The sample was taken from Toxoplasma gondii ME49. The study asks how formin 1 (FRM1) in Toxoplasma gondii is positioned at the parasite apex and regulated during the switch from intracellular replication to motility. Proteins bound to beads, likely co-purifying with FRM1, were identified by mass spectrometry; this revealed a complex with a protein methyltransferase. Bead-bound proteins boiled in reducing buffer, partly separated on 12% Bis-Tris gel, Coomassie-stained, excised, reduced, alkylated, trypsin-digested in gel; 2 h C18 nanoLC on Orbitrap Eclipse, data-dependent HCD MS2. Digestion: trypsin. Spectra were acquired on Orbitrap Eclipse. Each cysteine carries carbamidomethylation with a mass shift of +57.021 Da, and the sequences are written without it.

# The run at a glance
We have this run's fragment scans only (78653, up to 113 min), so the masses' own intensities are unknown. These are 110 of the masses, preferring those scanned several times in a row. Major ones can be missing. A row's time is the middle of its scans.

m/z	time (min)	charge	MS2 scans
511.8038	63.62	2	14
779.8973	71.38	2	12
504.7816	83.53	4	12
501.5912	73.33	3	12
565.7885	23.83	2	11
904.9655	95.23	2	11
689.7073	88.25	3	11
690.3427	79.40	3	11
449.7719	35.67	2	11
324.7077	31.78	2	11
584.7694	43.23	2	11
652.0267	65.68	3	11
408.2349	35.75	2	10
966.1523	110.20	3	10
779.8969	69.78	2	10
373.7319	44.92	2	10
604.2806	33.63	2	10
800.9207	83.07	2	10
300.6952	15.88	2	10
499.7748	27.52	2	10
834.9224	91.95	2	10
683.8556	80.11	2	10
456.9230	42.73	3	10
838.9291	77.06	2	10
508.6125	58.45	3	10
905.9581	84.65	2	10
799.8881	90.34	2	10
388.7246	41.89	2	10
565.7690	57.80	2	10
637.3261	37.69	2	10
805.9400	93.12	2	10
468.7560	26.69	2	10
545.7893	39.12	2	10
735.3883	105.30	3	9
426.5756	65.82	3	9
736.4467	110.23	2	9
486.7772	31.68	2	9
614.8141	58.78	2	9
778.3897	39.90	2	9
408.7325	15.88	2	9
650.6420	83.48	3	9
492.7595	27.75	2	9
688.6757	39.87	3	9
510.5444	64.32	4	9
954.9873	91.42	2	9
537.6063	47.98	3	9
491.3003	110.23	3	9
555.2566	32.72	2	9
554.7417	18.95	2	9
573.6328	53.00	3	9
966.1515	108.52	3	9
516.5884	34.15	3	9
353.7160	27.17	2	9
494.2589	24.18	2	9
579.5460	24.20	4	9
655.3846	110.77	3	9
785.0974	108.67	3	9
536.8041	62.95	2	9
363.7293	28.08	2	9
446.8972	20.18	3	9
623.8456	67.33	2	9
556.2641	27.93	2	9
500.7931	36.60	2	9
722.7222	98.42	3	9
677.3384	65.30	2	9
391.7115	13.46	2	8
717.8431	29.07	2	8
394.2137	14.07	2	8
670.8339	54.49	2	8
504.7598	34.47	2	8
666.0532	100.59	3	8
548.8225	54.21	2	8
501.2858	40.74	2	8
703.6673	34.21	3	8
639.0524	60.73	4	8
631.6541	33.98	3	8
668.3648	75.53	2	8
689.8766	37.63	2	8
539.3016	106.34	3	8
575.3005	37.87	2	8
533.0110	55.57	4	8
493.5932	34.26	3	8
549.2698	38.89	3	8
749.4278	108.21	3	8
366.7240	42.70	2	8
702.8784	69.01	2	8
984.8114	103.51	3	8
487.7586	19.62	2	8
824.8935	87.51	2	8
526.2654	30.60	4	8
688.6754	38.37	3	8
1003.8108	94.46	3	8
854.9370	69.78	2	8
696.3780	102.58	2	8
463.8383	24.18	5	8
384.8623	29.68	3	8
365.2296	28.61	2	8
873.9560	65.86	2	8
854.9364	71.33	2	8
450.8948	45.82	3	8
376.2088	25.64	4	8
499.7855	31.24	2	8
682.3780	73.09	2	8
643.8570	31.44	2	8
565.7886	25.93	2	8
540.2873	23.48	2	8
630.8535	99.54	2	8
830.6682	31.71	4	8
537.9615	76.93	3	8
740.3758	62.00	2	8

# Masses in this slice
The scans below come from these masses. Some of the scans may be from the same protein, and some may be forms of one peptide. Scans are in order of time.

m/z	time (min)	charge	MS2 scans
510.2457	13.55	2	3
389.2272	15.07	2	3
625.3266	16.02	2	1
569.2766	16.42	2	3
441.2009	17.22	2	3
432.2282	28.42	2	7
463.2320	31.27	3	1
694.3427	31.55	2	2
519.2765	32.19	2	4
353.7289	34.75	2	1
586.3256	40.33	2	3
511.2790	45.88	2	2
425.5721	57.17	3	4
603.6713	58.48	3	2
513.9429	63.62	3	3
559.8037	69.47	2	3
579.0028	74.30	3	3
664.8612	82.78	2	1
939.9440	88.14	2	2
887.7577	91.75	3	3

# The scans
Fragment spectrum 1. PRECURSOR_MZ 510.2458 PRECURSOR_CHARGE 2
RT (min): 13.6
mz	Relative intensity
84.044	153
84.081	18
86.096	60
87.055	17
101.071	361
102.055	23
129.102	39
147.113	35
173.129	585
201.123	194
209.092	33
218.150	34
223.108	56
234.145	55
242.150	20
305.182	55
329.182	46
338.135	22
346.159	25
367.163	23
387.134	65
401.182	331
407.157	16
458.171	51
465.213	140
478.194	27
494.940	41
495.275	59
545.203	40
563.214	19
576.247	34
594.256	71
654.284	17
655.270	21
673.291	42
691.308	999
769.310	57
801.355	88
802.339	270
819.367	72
Marked peaks:
m/z 147.113: y1 +K
m/z 234.145: y2 +S
m/z 305.182: y3 +A
m/z 465.213: y4 +C
m/z 594.256: y5 +E
m/z 691.308: y6 +P
m/z 346.159: y6^2+
m/z 819.367: y7 +Q
m/z 201.123: b2 +SL
m/z 329.182: b3 +Q
m/z 129.102: y1-18
m/z 576.247: y5-18
m/z 673.291: y6-18
m/z 801.355: y7-18
m/z 802.339: y7-17
m/z 401.182: y7-18^2+
m/z 173.129: a2
m/z 242.150: int. LQ
m/z 387.134: int. PEC
m/z 458.171: int. PECA
m/z 545.203: int. PECAS
m/z 84.044: imm E-18
m/z 84.081: imm K-17
m/z 86.096: imm L/I
m/z 101.071: imm Q
m/z 102.055: imm E
Possible sequences: {"SLQPECASK": 0.99}

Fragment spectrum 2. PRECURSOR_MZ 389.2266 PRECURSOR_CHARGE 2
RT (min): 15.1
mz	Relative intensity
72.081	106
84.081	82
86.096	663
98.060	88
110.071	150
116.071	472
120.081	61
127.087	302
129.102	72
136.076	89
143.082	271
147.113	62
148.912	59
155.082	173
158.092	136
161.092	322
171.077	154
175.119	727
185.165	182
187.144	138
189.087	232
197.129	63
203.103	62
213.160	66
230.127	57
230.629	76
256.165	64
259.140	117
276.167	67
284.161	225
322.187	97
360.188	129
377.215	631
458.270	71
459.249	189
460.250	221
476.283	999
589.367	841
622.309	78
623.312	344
Marked peaks:
m/z 175.119: y1 +R
m/z 276.167: y2 +T
m/z 377.215: y3 +T
m/z 476.283: y4 +V
m/z 589.367: y5 +L
m/z 189.087: b2 +ST
m/z 158.092: y1-17
m/z 259.140: y2-17
m/z 360.188: y3-17
m/z 458.270: y4-18
m/z 171.077: b2-18
m/z 284.161: b3-18
m/z 161.092: a2
m/z 185.165: int. LV-28
m/z 203.103: int. TT
m/z 213.160: int. LV
m/z 72.081: imm V
m/z 86.096: imm L/I
Possible sequences: {"STLVTTR": 0.99}

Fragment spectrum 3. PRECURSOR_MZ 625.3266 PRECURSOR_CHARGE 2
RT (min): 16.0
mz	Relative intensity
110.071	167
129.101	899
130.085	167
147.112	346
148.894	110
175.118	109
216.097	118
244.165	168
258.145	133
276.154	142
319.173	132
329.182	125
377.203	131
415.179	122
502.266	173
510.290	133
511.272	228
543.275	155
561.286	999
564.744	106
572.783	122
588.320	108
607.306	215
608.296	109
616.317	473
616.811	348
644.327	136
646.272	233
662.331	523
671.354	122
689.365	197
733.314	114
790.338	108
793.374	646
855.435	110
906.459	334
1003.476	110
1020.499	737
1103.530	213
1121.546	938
Marked peaks:
m/z 147.112: y1 +K
m/z 276.154: y2 +E
m/z 377.203: y3 +T
m/z 561.286: y5 +PS
m/z 662.331: y6 +T
m/z 793.374: y7 +M
m/z 906.459: y8 +L
m/z 1020.499: y9 +N
m/z 1121.546: y10 +T
m/z 588.320: b5
m/z 689.365: b6 +T
m/z 1103.530: b10
m/z 129.101: y1-18
m/z 130.085: y1-17
m/z 258.145: y2-18
m/z 543.275: y5-18
m/z 644.327: y6-18
m/z 1003.476: y9-17
m/z 671.354: b6-18
m/z 855.435: b8-18
m/z 616.317: precursor-18^2+
m/z 616.811: precursor-17^2+
m/z 216.097: int. TN
m/z 329.182: int. TNL
m/z 415.179: int. PSTE
Possible sequences: {"KTNLMTPSTEK": 0.99}

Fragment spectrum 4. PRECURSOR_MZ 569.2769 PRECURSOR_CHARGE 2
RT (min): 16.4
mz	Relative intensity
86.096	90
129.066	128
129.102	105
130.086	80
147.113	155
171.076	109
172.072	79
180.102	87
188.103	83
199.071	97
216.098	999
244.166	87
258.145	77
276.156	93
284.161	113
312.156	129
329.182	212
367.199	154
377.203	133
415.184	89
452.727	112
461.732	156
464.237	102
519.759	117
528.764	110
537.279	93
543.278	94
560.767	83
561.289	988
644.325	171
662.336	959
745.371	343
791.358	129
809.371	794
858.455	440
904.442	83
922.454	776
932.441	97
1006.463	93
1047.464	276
Compared with scan 3, this peptide measures about 112.10 Da lighter. Shared peaks include scan 3's y1, y2, y3, y5 and y6.
Marked peaks:
m/z 147.113: y1 +K
m/z 276.156: y2 +E
m/z 377.203: y3 +T
m/z 464.237: y4 +S
m/z 561.289: y5 +P
m/z 662.336: y6 +T
m/z 809.371: y7 +M[+15.9949]
m/z 922.454: y8 +L
m/z 461.732: y8^2+
m/z 216.098: b2 +TN
m/z 329.182: b3 +L
m/z 129.102: y1-18
m/z 130.086: y1-17
m/z 258.145: y2-18
m/z 543.278: y5-18
m/z 644.325: y6-18
m/z 745.371: y7-64
m/z 791.358: y7-18
m/z 858.455: y8-64
m/z 904.442: y8-18
m/z 452.727: y8-18^2+
m/z 199.071: b2-17
m/z 312.156: b3-17
m/z 188.103: a2
m/z 537.279: precursor-64^2+
m/z 560.767: precursor-17^2+
m/z 415.184: int. PSTE
m/z 86.096: imm L/I
Possible sequences: {"TNLM[+15.9949]TPSTEK": 0.99}

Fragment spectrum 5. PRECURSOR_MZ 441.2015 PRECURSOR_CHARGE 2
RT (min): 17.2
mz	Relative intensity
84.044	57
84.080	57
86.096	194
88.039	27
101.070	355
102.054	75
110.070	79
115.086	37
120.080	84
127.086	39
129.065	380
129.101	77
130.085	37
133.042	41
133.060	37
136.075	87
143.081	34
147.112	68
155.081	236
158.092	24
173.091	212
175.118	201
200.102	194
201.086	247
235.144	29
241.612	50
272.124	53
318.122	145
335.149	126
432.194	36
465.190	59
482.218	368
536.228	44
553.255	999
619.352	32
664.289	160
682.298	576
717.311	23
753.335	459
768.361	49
Marked peaks:
m/z 175.118: y1 +R
m/z 335.149: y2 +C
m/z 482.218: y3 +F
m/z 553.255: y4 +A
m/z 682.298: y5 +E
m/z 753.335: y6 +A
m/z 129.065: b2 +GA
m/z 200.102: b3 +A
m/z 158.092: y1-17
m/z 318.122: y2-17
m/z 465.190: y3-17
m/z 536.228: y4-17
m/z 664.289: y5-18
m/z 101.070: a2
m/z 432.194: precursor-18^2+
m/z 115.086: int. AA-28
m/z 143.081: int. AA
m/z 173.091: int. AE-28
m/z 201.086: int. AE
m/z 272.124: int. AAE
m/z 84.044: imm E-18
m/z 102.054: imm E
m/z 120.080: imm F
m/z 133.042: imm C(cam)
Possible sequences: {"GAAEAFCR": 0.99}

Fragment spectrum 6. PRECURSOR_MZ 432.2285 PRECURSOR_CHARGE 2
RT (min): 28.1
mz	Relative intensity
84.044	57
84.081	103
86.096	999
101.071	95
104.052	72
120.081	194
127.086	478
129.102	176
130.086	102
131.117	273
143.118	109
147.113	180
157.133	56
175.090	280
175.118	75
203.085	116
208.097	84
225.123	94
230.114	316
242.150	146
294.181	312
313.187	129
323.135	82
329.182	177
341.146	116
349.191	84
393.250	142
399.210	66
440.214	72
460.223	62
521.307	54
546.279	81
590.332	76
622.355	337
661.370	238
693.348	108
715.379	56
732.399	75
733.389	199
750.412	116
Marked peaks:
m/z 147.113: y1 +K
m/z 349.191: y3 +MA
m/z 590.332: y5 +IQ
m/z 661.370: y6 +A
m/z 203.085: b2 +AM
m/z 129.102: y1-18
m/z 130.086: y1-17
m/z 460.223: y4-17
m/z 175.090: a2
m/z 313.187: int. AIQ
m/z 84.044: imm Q-17
m/z 84.081: imm K-17
m/z 86.096: imm L/I
m/z 101.071: imm Q
m/z 104.052: imm M
Possible sequences: {"AMAIQMAK": 0.99}

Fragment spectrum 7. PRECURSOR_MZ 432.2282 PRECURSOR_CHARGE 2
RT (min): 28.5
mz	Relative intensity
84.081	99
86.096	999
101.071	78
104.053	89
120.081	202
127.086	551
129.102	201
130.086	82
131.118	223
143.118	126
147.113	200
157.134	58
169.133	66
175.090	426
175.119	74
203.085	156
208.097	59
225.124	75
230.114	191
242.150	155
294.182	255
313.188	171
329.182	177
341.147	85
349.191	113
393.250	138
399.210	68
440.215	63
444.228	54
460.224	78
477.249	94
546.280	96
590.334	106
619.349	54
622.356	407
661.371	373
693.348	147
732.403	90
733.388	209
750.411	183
Same precursor as scan 6 and at about the same time. Recurring here: scan 6's b2, y1, y3, y5 and y6.
Marked peaks:
m/z 147.113: y1 +K
m/z 349.191: y3 +MA
m/z 477.249: y4 +Q
m/z 590.334: y5 +I
m/z 661.371: y6 +A
m/z 203.085: b2 +AM
m/z 129.102: y1-18
m/z 130.086: y1-17
m/z 460.224: y4-17
m/z 175.090: a2
m/z 313.188: int. AIQ
m/z 444.228: int. MAIQ
m/z 84.081: imm K-17
m/z 86.096: imm L/I
m/z 101.071: imm Q
m/z 104.053: imm M
Possible sequences: {"AMAIQMAK": 0.99}

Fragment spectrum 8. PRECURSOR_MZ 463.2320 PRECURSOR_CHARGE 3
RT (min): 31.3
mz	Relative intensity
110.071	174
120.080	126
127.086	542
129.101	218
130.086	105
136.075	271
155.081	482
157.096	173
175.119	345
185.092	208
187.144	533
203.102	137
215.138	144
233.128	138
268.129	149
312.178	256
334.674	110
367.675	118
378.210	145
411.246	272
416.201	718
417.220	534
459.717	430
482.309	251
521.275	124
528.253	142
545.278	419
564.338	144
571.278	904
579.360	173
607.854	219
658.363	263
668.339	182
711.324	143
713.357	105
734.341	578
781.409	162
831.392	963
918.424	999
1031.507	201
Marked peaks:
m/z 175.119: y1 +R
m/z 312.178: y2 +H
m/z 411.246: y3 +V
m/z 571.278: y4 +C
m/z 734.341: y5 +Y
m/z 367.675: y5^2+
m/z 831.392: y6 +P
m/z 416.201: y6^2+
m/z 918.424: y7 +S
m/z 459.717: y7^2+
m/z 1031.507: y8 +I
m/z 155.081: b2 +GP
m/z 127.086: a2
m/z 157.096: int. SP-28
m/z 185.092: int. SP
m/z 187.144: int. TI-28
m/z 203.102: int. TT
m/z 215.138: int. TI
m/z 110.071: imm H
m/z 136.075: imm Y
Possible sequences: {"GPTTISPYCVHR": 0.99}

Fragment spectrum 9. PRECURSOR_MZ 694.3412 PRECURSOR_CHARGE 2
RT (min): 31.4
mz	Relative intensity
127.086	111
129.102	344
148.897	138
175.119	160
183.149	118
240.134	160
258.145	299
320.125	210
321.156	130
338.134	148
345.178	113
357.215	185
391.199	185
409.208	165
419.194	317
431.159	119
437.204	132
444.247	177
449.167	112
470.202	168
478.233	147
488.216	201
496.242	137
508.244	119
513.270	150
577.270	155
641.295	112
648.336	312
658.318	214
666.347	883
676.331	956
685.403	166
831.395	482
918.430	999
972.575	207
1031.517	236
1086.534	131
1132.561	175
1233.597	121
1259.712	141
The same neutral mass as scan 8, at another charge and at about the same time. Recurring here: scan 8's y1, y6, y7 and y8.
Marked peaks:
m/z 175.119: y1 +R
m/z 831.395: y6
m/z 918.430: y7 +S
m/z 1031.517: y8 +I
m/z 1132.561: y9 +T
m/z 1233.597: y10 +T
m/z 127.086: a2
Possible sequences: {"GPTTISPYCVHR": 0.99}

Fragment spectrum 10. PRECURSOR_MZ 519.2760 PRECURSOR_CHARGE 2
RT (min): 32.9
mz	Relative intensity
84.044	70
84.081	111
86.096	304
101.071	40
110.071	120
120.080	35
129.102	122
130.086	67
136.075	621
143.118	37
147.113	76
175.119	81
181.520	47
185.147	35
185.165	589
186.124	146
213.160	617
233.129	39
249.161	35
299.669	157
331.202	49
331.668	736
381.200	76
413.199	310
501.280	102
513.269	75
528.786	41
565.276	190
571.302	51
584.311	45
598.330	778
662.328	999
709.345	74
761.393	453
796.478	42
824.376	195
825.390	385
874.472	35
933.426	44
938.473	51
Marked peaks:
m/z 175.119: y1 +R
m/z 565.276: y5
m/z 662.328: y6 +P
m/z 331.668: y6^2+
m/z 825.390: y7 +Y
m/z 413.199: y7^2+
m/z 938.473: y8 +L
m/z 213.160: b2 +VL
m/z 501.280: y5-64
m/z 598.330: y6-64
m/z 299.669: y6-64^2+
m/z 761.393: y7-64
m/z 381.200: y7-64^2+
m/z 874.472: y8-64
m/z 185.165: a2
m/z 86.096: imm L/I
m/z 136.075: imm Y
Possible sequences: {"VLYPGM[+15.9949]VSR": 0.99}

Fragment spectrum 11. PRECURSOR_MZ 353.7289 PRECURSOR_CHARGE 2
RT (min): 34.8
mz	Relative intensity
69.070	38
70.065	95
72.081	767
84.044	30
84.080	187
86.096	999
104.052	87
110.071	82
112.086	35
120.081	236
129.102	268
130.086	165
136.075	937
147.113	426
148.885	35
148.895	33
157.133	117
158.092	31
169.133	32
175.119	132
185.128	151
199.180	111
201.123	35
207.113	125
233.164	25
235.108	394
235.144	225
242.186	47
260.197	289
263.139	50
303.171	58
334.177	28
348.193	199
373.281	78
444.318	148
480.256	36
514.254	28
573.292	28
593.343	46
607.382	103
Marked peaks: none
Possible sequences: no peptide assigned

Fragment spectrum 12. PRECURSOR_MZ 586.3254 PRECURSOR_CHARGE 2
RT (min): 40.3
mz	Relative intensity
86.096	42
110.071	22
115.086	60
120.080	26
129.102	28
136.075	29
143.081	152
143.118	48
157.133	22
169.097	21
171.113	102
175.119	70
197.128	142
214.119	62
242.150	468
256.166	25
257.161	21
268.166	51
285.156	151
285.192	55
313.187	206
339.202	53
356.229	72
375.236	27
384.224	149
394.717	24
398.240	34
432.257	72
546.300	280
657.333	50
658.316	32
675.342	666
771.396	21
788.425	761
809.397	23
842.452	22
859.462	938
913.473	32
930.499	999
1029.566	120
Marked peaks:
m/z 175.119: y1 +R
m/z 375.236: y3 +SL
m/z 432.257: y4 +G
m/z 546.300: y5 +N
m/z 675.342: y6 +E
m/z 788.425: y7 +I
m/z 394.717: y7^2+
m/z 859.462: y8 +A
m/z 930.499: y9 +A
m/z 1029.566: y10 +V
m/z 143.081: b2 +AA
m/z 242.150: b3 +V
m/z 313.187: b4 +A
m/z 384.224: b5 +A
m/z 657.333: y6-18
m/z 658.316: y6-17
m/z 771.396: y7-17
m/z 913.473: y9-17
m/z 115.086: a2
m/z 285.192: a4
m/z 356.229: a5
m/z 143.118: int. AV-28
m/z 171.113: int. AV
m/z 256.166: int. AAI
m/z 86.096: imm L/I
Possible sequences: {"AAVAAIENGSLR": 0.99}

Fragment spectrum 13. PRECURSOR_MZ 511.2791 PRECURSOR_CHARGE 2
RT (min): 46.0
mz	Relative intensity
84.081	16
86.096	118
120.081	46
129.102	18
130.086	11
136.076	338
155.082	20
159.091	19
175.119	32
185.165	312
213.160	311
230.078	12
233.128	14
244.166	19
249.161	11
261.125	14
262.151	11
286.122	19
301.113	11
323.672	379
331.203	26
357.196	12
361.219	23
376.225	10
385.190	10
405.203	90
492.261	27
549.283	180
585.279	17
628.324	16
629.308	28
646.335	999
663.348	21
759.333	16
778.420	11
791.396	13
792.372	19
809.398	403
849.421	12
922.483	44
Against scan 10, the neutral mass is about 15.99 Da lighter. The peaks in common include that scan's b2 and y1. Moved by the same mass, divided by the ion's charge: scan 10's y5 to 549.283, y6 to 646.335, y6^2+ to 323.672, y7 to 809.398, y7^2+ to 405.203.
Marked peaks:
m/z 175.119: y1 +R
m/z 262.151: y2 +S
m/z 361.219: y3 +V
m/z 492.261: y4 +M
m/z 549.283: y5 +G
m/z 646.335: y6 +P
m/z 323.672: y6^2+
m/z 809.398: y7 +Y
m/z 405.203: y7^2+
m/z 922.483: y8 +L
m/z 213.160: b2 +VL
m/z 376.225: b3 +Y
m/z 628.324: y6-18
m/z 629.308: y6-17
m/z 791.396: y7-18
m/z 792.372: y7-17
m/z 185.165: a2
m/z 155.082: int. PG
m/z 233.128: int. YP-28
m/z 261.125: int. YP
m/z 286.122: int. PGM
m/z 385.190: int. PGMV
m/z 86.096: imm L/I
m/z 136.076: imm Y
Possible sequences: {"VLYPGMVSR": 0.99}

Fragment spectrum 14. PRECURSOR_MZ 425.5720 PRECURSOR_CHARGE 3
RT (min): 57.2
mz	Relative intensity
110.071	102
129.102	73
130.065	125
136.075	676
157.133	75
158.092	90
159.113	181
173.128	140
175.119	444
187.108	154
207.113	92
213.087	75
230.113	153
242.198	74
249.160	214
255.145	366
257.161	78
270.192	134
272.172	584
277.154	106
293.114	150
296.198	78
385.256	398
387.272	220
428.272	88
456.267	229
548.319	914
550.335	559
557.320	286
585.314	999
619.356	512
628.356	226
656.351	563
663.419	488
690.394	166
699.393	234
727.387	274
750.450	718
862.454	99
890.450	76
Marked peaks:
m/z 175.119: y1 +R
m/z 272.172: y2 +P
m/z 385.256: y3 +L
m/z 548.319: y4 +Y
m/z 619.356: y5 +A
m/z 690.394: y6 +A
m/z 270.192: b2 +RI
m/z 456.267: b3 +W
m/z 585.314: b4 +E
m/z 656.351: b5 +A
m/z 727.387: b6 +A
m/z 890.450: b7 +Y
m/z 158.092: y1-17
m/z 255.145: y2-17
m/z 242.198: a2
m/z 428.272: a3
m/z 557.320: a4
m/z 628.356: a5
m/z 699.393: a6
m/z 862.454: a7
m/z 249.160: int. YL-28
m/z 277.154: int. YL
m/z 136.075: imm Y
Possible sequences: {"RIWEAAYLPR": 0.99}

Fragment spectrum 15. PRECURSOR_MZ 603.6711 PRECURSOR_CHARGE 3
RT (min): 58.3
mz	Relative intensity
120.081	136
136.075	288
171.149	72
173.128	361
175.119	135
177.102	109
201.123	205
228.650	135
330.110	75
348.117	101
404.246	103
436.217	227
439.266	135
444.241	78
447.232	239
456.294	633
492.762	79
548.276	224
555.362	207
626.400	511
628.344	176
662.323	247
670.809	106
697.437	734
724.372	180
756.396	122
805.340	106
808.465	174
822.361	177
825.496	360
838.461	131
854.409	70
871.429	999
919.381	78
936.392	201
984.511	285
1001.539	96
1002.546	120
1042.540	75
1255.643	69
Marked peaks:
m/z 175.119: y1 +R
m/z 456.294: y4 +PAL
m/z 228.650: y4^2+
m/z 555.362: y5 +V
m/z 626.400: y6 +A
m/z 697.437: y7 +A
m/z 825.496: y8 +Q
m/z 628.344: b5
m/z 756.396: b6 +Q
m/z 871.429: b7 +D
m/z 436.217: b7^2+
m/z 984.511: b8 +L
m/z 492.762: b8^2+
m/z 439.266: y4-17
m/z 808.465: y8-17
m/z 854.409: b7-17
m/z 548.276: b9-17^2+
Possible sequences: {"LRQTEQDLQAAVPALR": 0.99}

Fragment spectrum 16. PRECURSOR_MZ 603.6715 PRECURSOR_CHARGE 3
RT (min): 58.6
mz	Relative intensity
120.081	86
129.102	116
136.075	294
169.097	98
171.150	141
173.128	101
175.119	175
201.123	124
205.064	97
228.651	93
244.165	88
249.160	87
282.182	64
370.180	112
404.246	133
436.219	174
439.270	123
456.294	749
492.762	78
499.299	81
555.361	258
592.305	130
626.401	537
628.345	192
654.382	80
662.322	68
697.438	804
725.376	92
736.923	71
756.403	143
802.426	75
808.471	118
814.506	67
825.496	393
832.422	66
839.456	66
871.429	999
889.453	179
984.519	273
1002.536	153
The same precursor as scan 15 and at about the same time. The peaks in common include scan 15's b8^2+, y1, y4, y4^2+, y5, y6, y7 and y8.
Marked peaks:
m/z 175.119: y1 +R
m/z 456.294: y4 +PAL
m/z 228.651: y4^2+
m/z 555.361: y5 +V
m/z 626.401: y6 +A
m/z 697.438: y7 +A
m/z 825.496: y8 +Q
m/z 499.299: b4
m/z 628.345: b5 +E
m/z 756.403: b6 +Q
m/z 871.429: b7 +D
m/z 436.219: b7^2+
m/z 984.519: b8 +L
m/z 492.762: b8^2+
m/z 592.305: b10^2+ +QA
m/z 439.270: y4-17
m/z 808.471: y8-17
m/z 839.456: y15-18^2+
m/z 169.097: int. PA
m/z 282.182: int. PAL
Possible sequences: {"LRQTEQDLQAAVPALR": 0.99}

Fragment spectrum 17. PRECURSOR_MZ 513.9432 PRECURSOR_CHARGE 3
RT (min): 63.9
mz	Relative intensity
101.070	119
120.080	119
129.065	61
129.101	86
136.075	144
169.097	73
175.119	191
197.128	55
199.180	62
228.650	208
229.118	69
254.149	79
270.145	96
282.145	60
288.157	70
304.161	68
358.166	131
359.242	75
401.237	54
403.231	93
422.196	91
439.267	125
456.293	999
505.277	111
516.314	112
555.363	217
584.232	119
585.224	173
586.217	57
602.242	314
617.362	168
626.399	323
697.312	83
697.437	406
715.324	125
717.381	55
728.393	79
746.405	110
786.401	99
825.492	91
Against scan 15, this peptide measures about 269.18 Da lighter. Recurring here: scan 15's y1, y4, y4^2+, y5, y6, y7 and y8. Moved by the same mass: scan 15's b7 to 602.242 (b5 here), b8 to 715.324 (b6 here).
Marked peaks:
m/z 175.119: y1 +R
m/z 359.242: y3 +AL
m/z 456.293: y4 +P
m/z 228.650: y4^2+
m/z 555.363: y5 +V
m/z 626.399: y6 +A
m/z 697.437: y7 +A
m/z 825.492: y8 +Q
m/z 602.242: b5
m/z 715.324: b6 +L
m/z 439.267: y4-17
m/z 584.232: b5-18
m/z 585.224: b5-17
m/z 697.312: b6-18
m/z 101.070: a1
m/z 169.097: int. PA
m/z 197.128: int. VP
m/z 229.118: int. DL
Possible sequences: {"QTEQDLQAAVPALR": 0.99}

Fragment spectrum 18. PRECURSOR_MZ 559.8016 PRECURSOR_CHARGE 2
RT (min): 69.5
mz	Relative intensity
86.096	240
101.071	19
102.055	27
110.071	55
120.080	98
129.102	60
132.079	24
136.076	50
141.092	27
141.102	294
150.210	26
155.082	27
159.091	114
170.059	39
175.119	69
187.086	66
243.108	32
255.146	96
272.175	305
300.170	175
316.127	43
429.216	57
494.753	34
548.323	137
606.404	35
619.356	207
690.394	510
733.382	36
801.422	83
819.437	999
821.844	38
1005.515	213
Relative to scan 14, the neutral mass is about 156.11 Da lighter. The peaks in common include that scan's y1, y2, y4, y5 and y6. Shifted by that mass: scan 14's b3 to 300.170 (b2 here), b4 to 429.216 (b3 here).
Marked peaks:
m/z 175.119: y1 +R
m/z 272.175: y2 +P
m/z 548.323: y4 +YL
m/z 619.356: y5 +A
m/z 690.394: y6 +A
m/z 819.437: y7 +E
m/z 1005.515: y8 +W
m/z 300.170: b2 +IW
m/z 429.216: b3 +E
m/z 255.146: y2-17
m/z 801.422: y7-18
m/z 494.753: y8-17^2+
m/z 316.127: int. WE
m/z 86.096: imm L/I
m/z 102.055: imm E
m/z 136.076: imm Y
m/z 159.091: imm W
Possible sequences: {"IWEAAYLPR": 0.99}

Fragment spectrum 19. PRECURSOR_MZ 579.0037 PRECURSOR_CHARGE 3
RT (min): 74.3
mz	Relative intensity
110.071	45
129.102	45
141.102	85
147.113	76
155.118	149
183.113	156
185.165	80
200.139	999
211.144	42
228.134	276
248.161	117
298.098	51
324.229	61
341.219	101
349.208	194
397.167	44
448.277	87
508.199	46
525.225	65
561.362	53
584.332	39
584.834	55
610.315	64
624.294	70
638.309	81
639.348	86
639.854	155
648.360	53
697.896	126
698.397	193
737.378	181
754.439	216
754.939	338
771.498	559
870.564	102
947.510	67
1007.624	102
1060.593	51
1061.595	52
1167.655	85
Marked peaks:
m/z 147.113: y1 +K
m/z 248.161: y2 +T
m/z 349.208: y3 +T
m/z 448.277: y4 +V
m/z 561.362: y5 +L
m/z 771.498: y7 +PL
m/z 870.564: y8 +V
m/z 1007.624: y9 +H
m/z 1167.655: y10 +C
m/z 584.332: y10^2+
m/z 648.360: y11^2+ +Q
m/z 697.896: y12^2+ +V
m/z 754.439: y13^2+ +L
m/z 228.134: b2 +NI
m/z 341.219: b3 +L
m/z 129.102: y1-18
m/z 639.854: y11-17^2+
m/z 200.139: a2
m/z 211.144: int. PL
m/z 298.098: int. CH
m/z 324.229: int. PLL
m/z 397.167: int. CHV
m/z 525.225: int. VQCH
m/z 110.071: imm H
m/z 584.834: y10^2+ isotope
m/z 698.397: y12^2+ isotope
m/z 754.939: y13^2+ isotope
Possible sequences: {"NILVQCHVPLLVTTK": 0.99}

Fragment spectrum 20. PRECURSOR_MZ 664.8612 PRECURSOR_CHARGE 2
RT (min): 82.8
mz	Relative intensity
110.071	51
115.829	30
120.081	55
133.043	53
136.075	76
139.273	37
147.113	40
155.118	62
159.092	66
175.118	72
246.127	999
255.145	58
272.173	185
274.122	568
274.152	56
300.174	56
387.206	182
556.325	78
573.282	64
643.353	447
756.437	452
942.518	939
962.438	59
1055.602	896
Marked peaks:
m/z 175.118: y1 +R
m/z 272.173: y2 +P
m/z 556.325: y5 +NAV
m/z 643.353: y6 +S
m/z 756.437: y7 +L
m/z 942.518: y8 +W
m/z 1055.602: y9 +I
m/z 274.122: b2 +CI
m/z 387.206: b3 +I
m/z 573.282: b4 +W
m/z 255.145: y2-17
m/z 133.043: a1
m/z 246.127: a2
m/z 300.174: int. IW
m/z 159.092: imm W
Possible sequences: {"CIIWLSNAVPR": 0.99}

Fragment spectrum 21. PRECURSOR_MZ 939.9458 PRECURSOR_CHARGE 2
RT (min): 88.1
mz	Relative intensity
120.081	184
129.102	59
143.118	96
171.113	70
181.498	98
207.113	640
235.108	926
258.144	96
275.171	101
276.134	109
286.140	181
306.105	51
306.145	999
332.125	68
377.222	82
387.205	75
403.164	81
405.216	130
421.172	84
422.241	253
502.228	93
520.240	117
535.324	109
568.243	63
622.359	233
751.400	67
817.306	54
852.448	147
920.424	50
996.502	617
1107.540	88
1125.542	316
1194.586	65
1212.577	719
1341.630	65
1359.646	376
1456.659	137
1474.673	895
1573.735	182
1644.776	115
Marked peaks:
m/z 275.171: y2 +QK
m/z 422.241: y3 +F
m/z 535.324: y4 +L
m/z 622.359: y5 +S
m/z 751.400: y6 +E
m/z 852.448: y7 +T
m/z 996.502: y9 +GS
m/z 1125.542: y10 +E
m/z 1212.577: y11 +S
m/z 1359.646: y12 +F
m/z 1474.673: y13 +D
m/z 1573.735: y14 +V
m/z 1644.776: y15 +A
m/z 235.108: b2 +SF
m/z 306.145: b3 +A
m/z 405.216: b4 +V
m/z 520.240: b5 +D
m/z 129.102: y1-18
m/z 258.144: y2-17
m/z 1107.540: y10-18
m/z 1341.630: y12-18
m/z 1456.659: y13-18
m/z 387.205: b4-18
m/z 502.228: b5-18
m/z 207.113: a2
m/z 377.222: a4
m/z 143.118: int. AV-28
m/z 171.113: int. AV
m/z 276.134: int. FQ
m/z 286.140: int. AVD
m/z 421.172: int. FSEG
m/z 120.081: imm F
Possible sequences: {"SFAVDFSEGSTESLFQK": 0.99}

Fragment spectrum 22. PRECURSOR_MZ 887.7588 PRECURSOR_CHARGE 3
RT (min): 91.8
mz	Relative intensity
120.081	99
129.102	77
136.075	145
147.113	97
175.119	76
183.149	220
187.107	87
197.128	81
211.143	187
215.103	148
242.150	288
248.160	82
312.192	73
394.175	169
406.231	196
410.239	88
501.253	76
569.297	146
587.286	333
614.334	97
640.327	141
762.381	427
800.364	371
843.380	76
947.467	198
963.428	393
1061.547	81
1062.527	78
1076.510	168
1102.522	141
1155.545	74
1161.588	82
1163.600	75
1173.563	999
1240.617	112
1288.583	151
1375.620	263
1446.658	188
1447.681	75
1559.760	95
Marked peaks:
m/z 147.113: y1 +K
m/z 248.160: y2 +T
m/z 406.231: y4 +SA
m/z 569.297: y5 +Y
m/z 640.327: y6 +A
m/z 800.364: y7 +C
m/z 963.428: y8 +Y
m/z 1076.510: y9 +L
m/z 1173.563: y10 +P
m/z 587.286: y10^2+
m/z 1288.583: y11 +D
m/z 1375.620: y12 +S
m/z 1446.658: y13 +A
m/z 1559.760: y14 +I
m/z 242.150: b3 +GAI
m/z 614.334: b6 +ICV
m/z 1102.522: b12
m/z 129.102: y1-18
m/z 1155.545: y10-18
m/z 183.149: int. PL-28
m/z 211.143: int. PL
m/z 136.075: imm Y
Possible sequences: {"GAIICVGSGASEIASDPLYCAYSATK": 0.99}

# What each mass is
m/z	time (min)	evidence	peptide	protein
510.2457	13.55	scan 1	SLQPECASK	3-ketoacyl-CoA reductase, putative (S8F1P4)
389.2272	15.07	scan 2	STLVTTR	3-ketoacyl-CoA reductase, putative (S8F1P4)
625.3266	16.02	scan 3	KTNLMTPSTEK	3-ketoacyl-CoA reductase, putative (S8F1P4)
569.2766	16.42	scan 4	TNLM[+15.9949]TPSTEK	3-ketoacyl-CoA reductase, putative (S8F1P4)
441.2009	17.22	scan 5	GAAEAFCR	3-ketoacyl-CoA reductase, putative (S8F1P4)
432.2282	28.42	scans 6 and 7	AMAIQMAK	3-ketoacyl-CoA reductase, putative (S8F1P4)
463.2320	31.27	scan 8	GPTTISPYCVHR	3-ketoacyl-CoA reductase, putative (S8F1P4)
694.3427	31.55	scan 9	GPTTISPYCVHR	3-ketoacyl-CoA reductase, putative (S8F1P4)
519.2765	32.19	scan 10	VLYPGM[+15.9949]VSR	3-ketoacyl-CoA reductase, putative (S8F1P4)
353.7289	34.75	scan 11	unknown	-
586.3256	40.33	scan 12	AAVAAIENGSLR	3-ketoacyl-CoA reductase, putative (S8F1P4)
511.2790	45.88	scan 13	VLYPGMVSR	3-ketoacyl-CoA reductase, putative (S8F1P4)
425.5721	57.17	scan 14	RIWEAAYLPR	3-ketoacyl-CoA reductase, putative (S8F1P4)
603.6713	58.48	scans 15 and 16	LRQTEQDLQAAVPALR	3-ketoacyl-CoA reductase, putative (S8F1P4)
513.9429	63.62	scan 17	QTEQDLQAAVPALR	3-ketoacyl-CoA reductase, putative (S8F1P4)
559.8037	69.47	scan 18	IWEAAYLPR	3-ketoacyl-CoA reductase, putative (S8F1P4)
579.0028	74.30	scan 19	NILVQCHVPLLVTTK	3-ketoacyl-CoA reductase, putative (S8F1P4)
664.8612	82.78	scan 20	CIIWLSNAVPR	3-ketoacyl-CoA reductase, putative (S8F1P4)
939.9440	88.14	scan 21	SFAVDFSEGSTESLFQK	3-ketoacyl-CoA reductase, putative (S8F1P4)
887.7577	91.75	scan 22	GAIICVGSGASEIASDPLYCAYSATK	3-ketoacyl-CoA reductase, putative (S8F1P4)

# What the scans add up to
- Scans 1, 2, 3, 4, 5, 6, 7, 8, 9, 10, 12, 13, 14, 15, 16, 17, 18, 19, 20, 21 and 22: 17 peptides of 3-ketoacyl-CoA reductase, putative (TGME49_271888, S8F1P4). These scans cover residues 79-86, 101-116, 120-136, 181-196, 199-256, 262-272 and 276-320 of its 342 residues.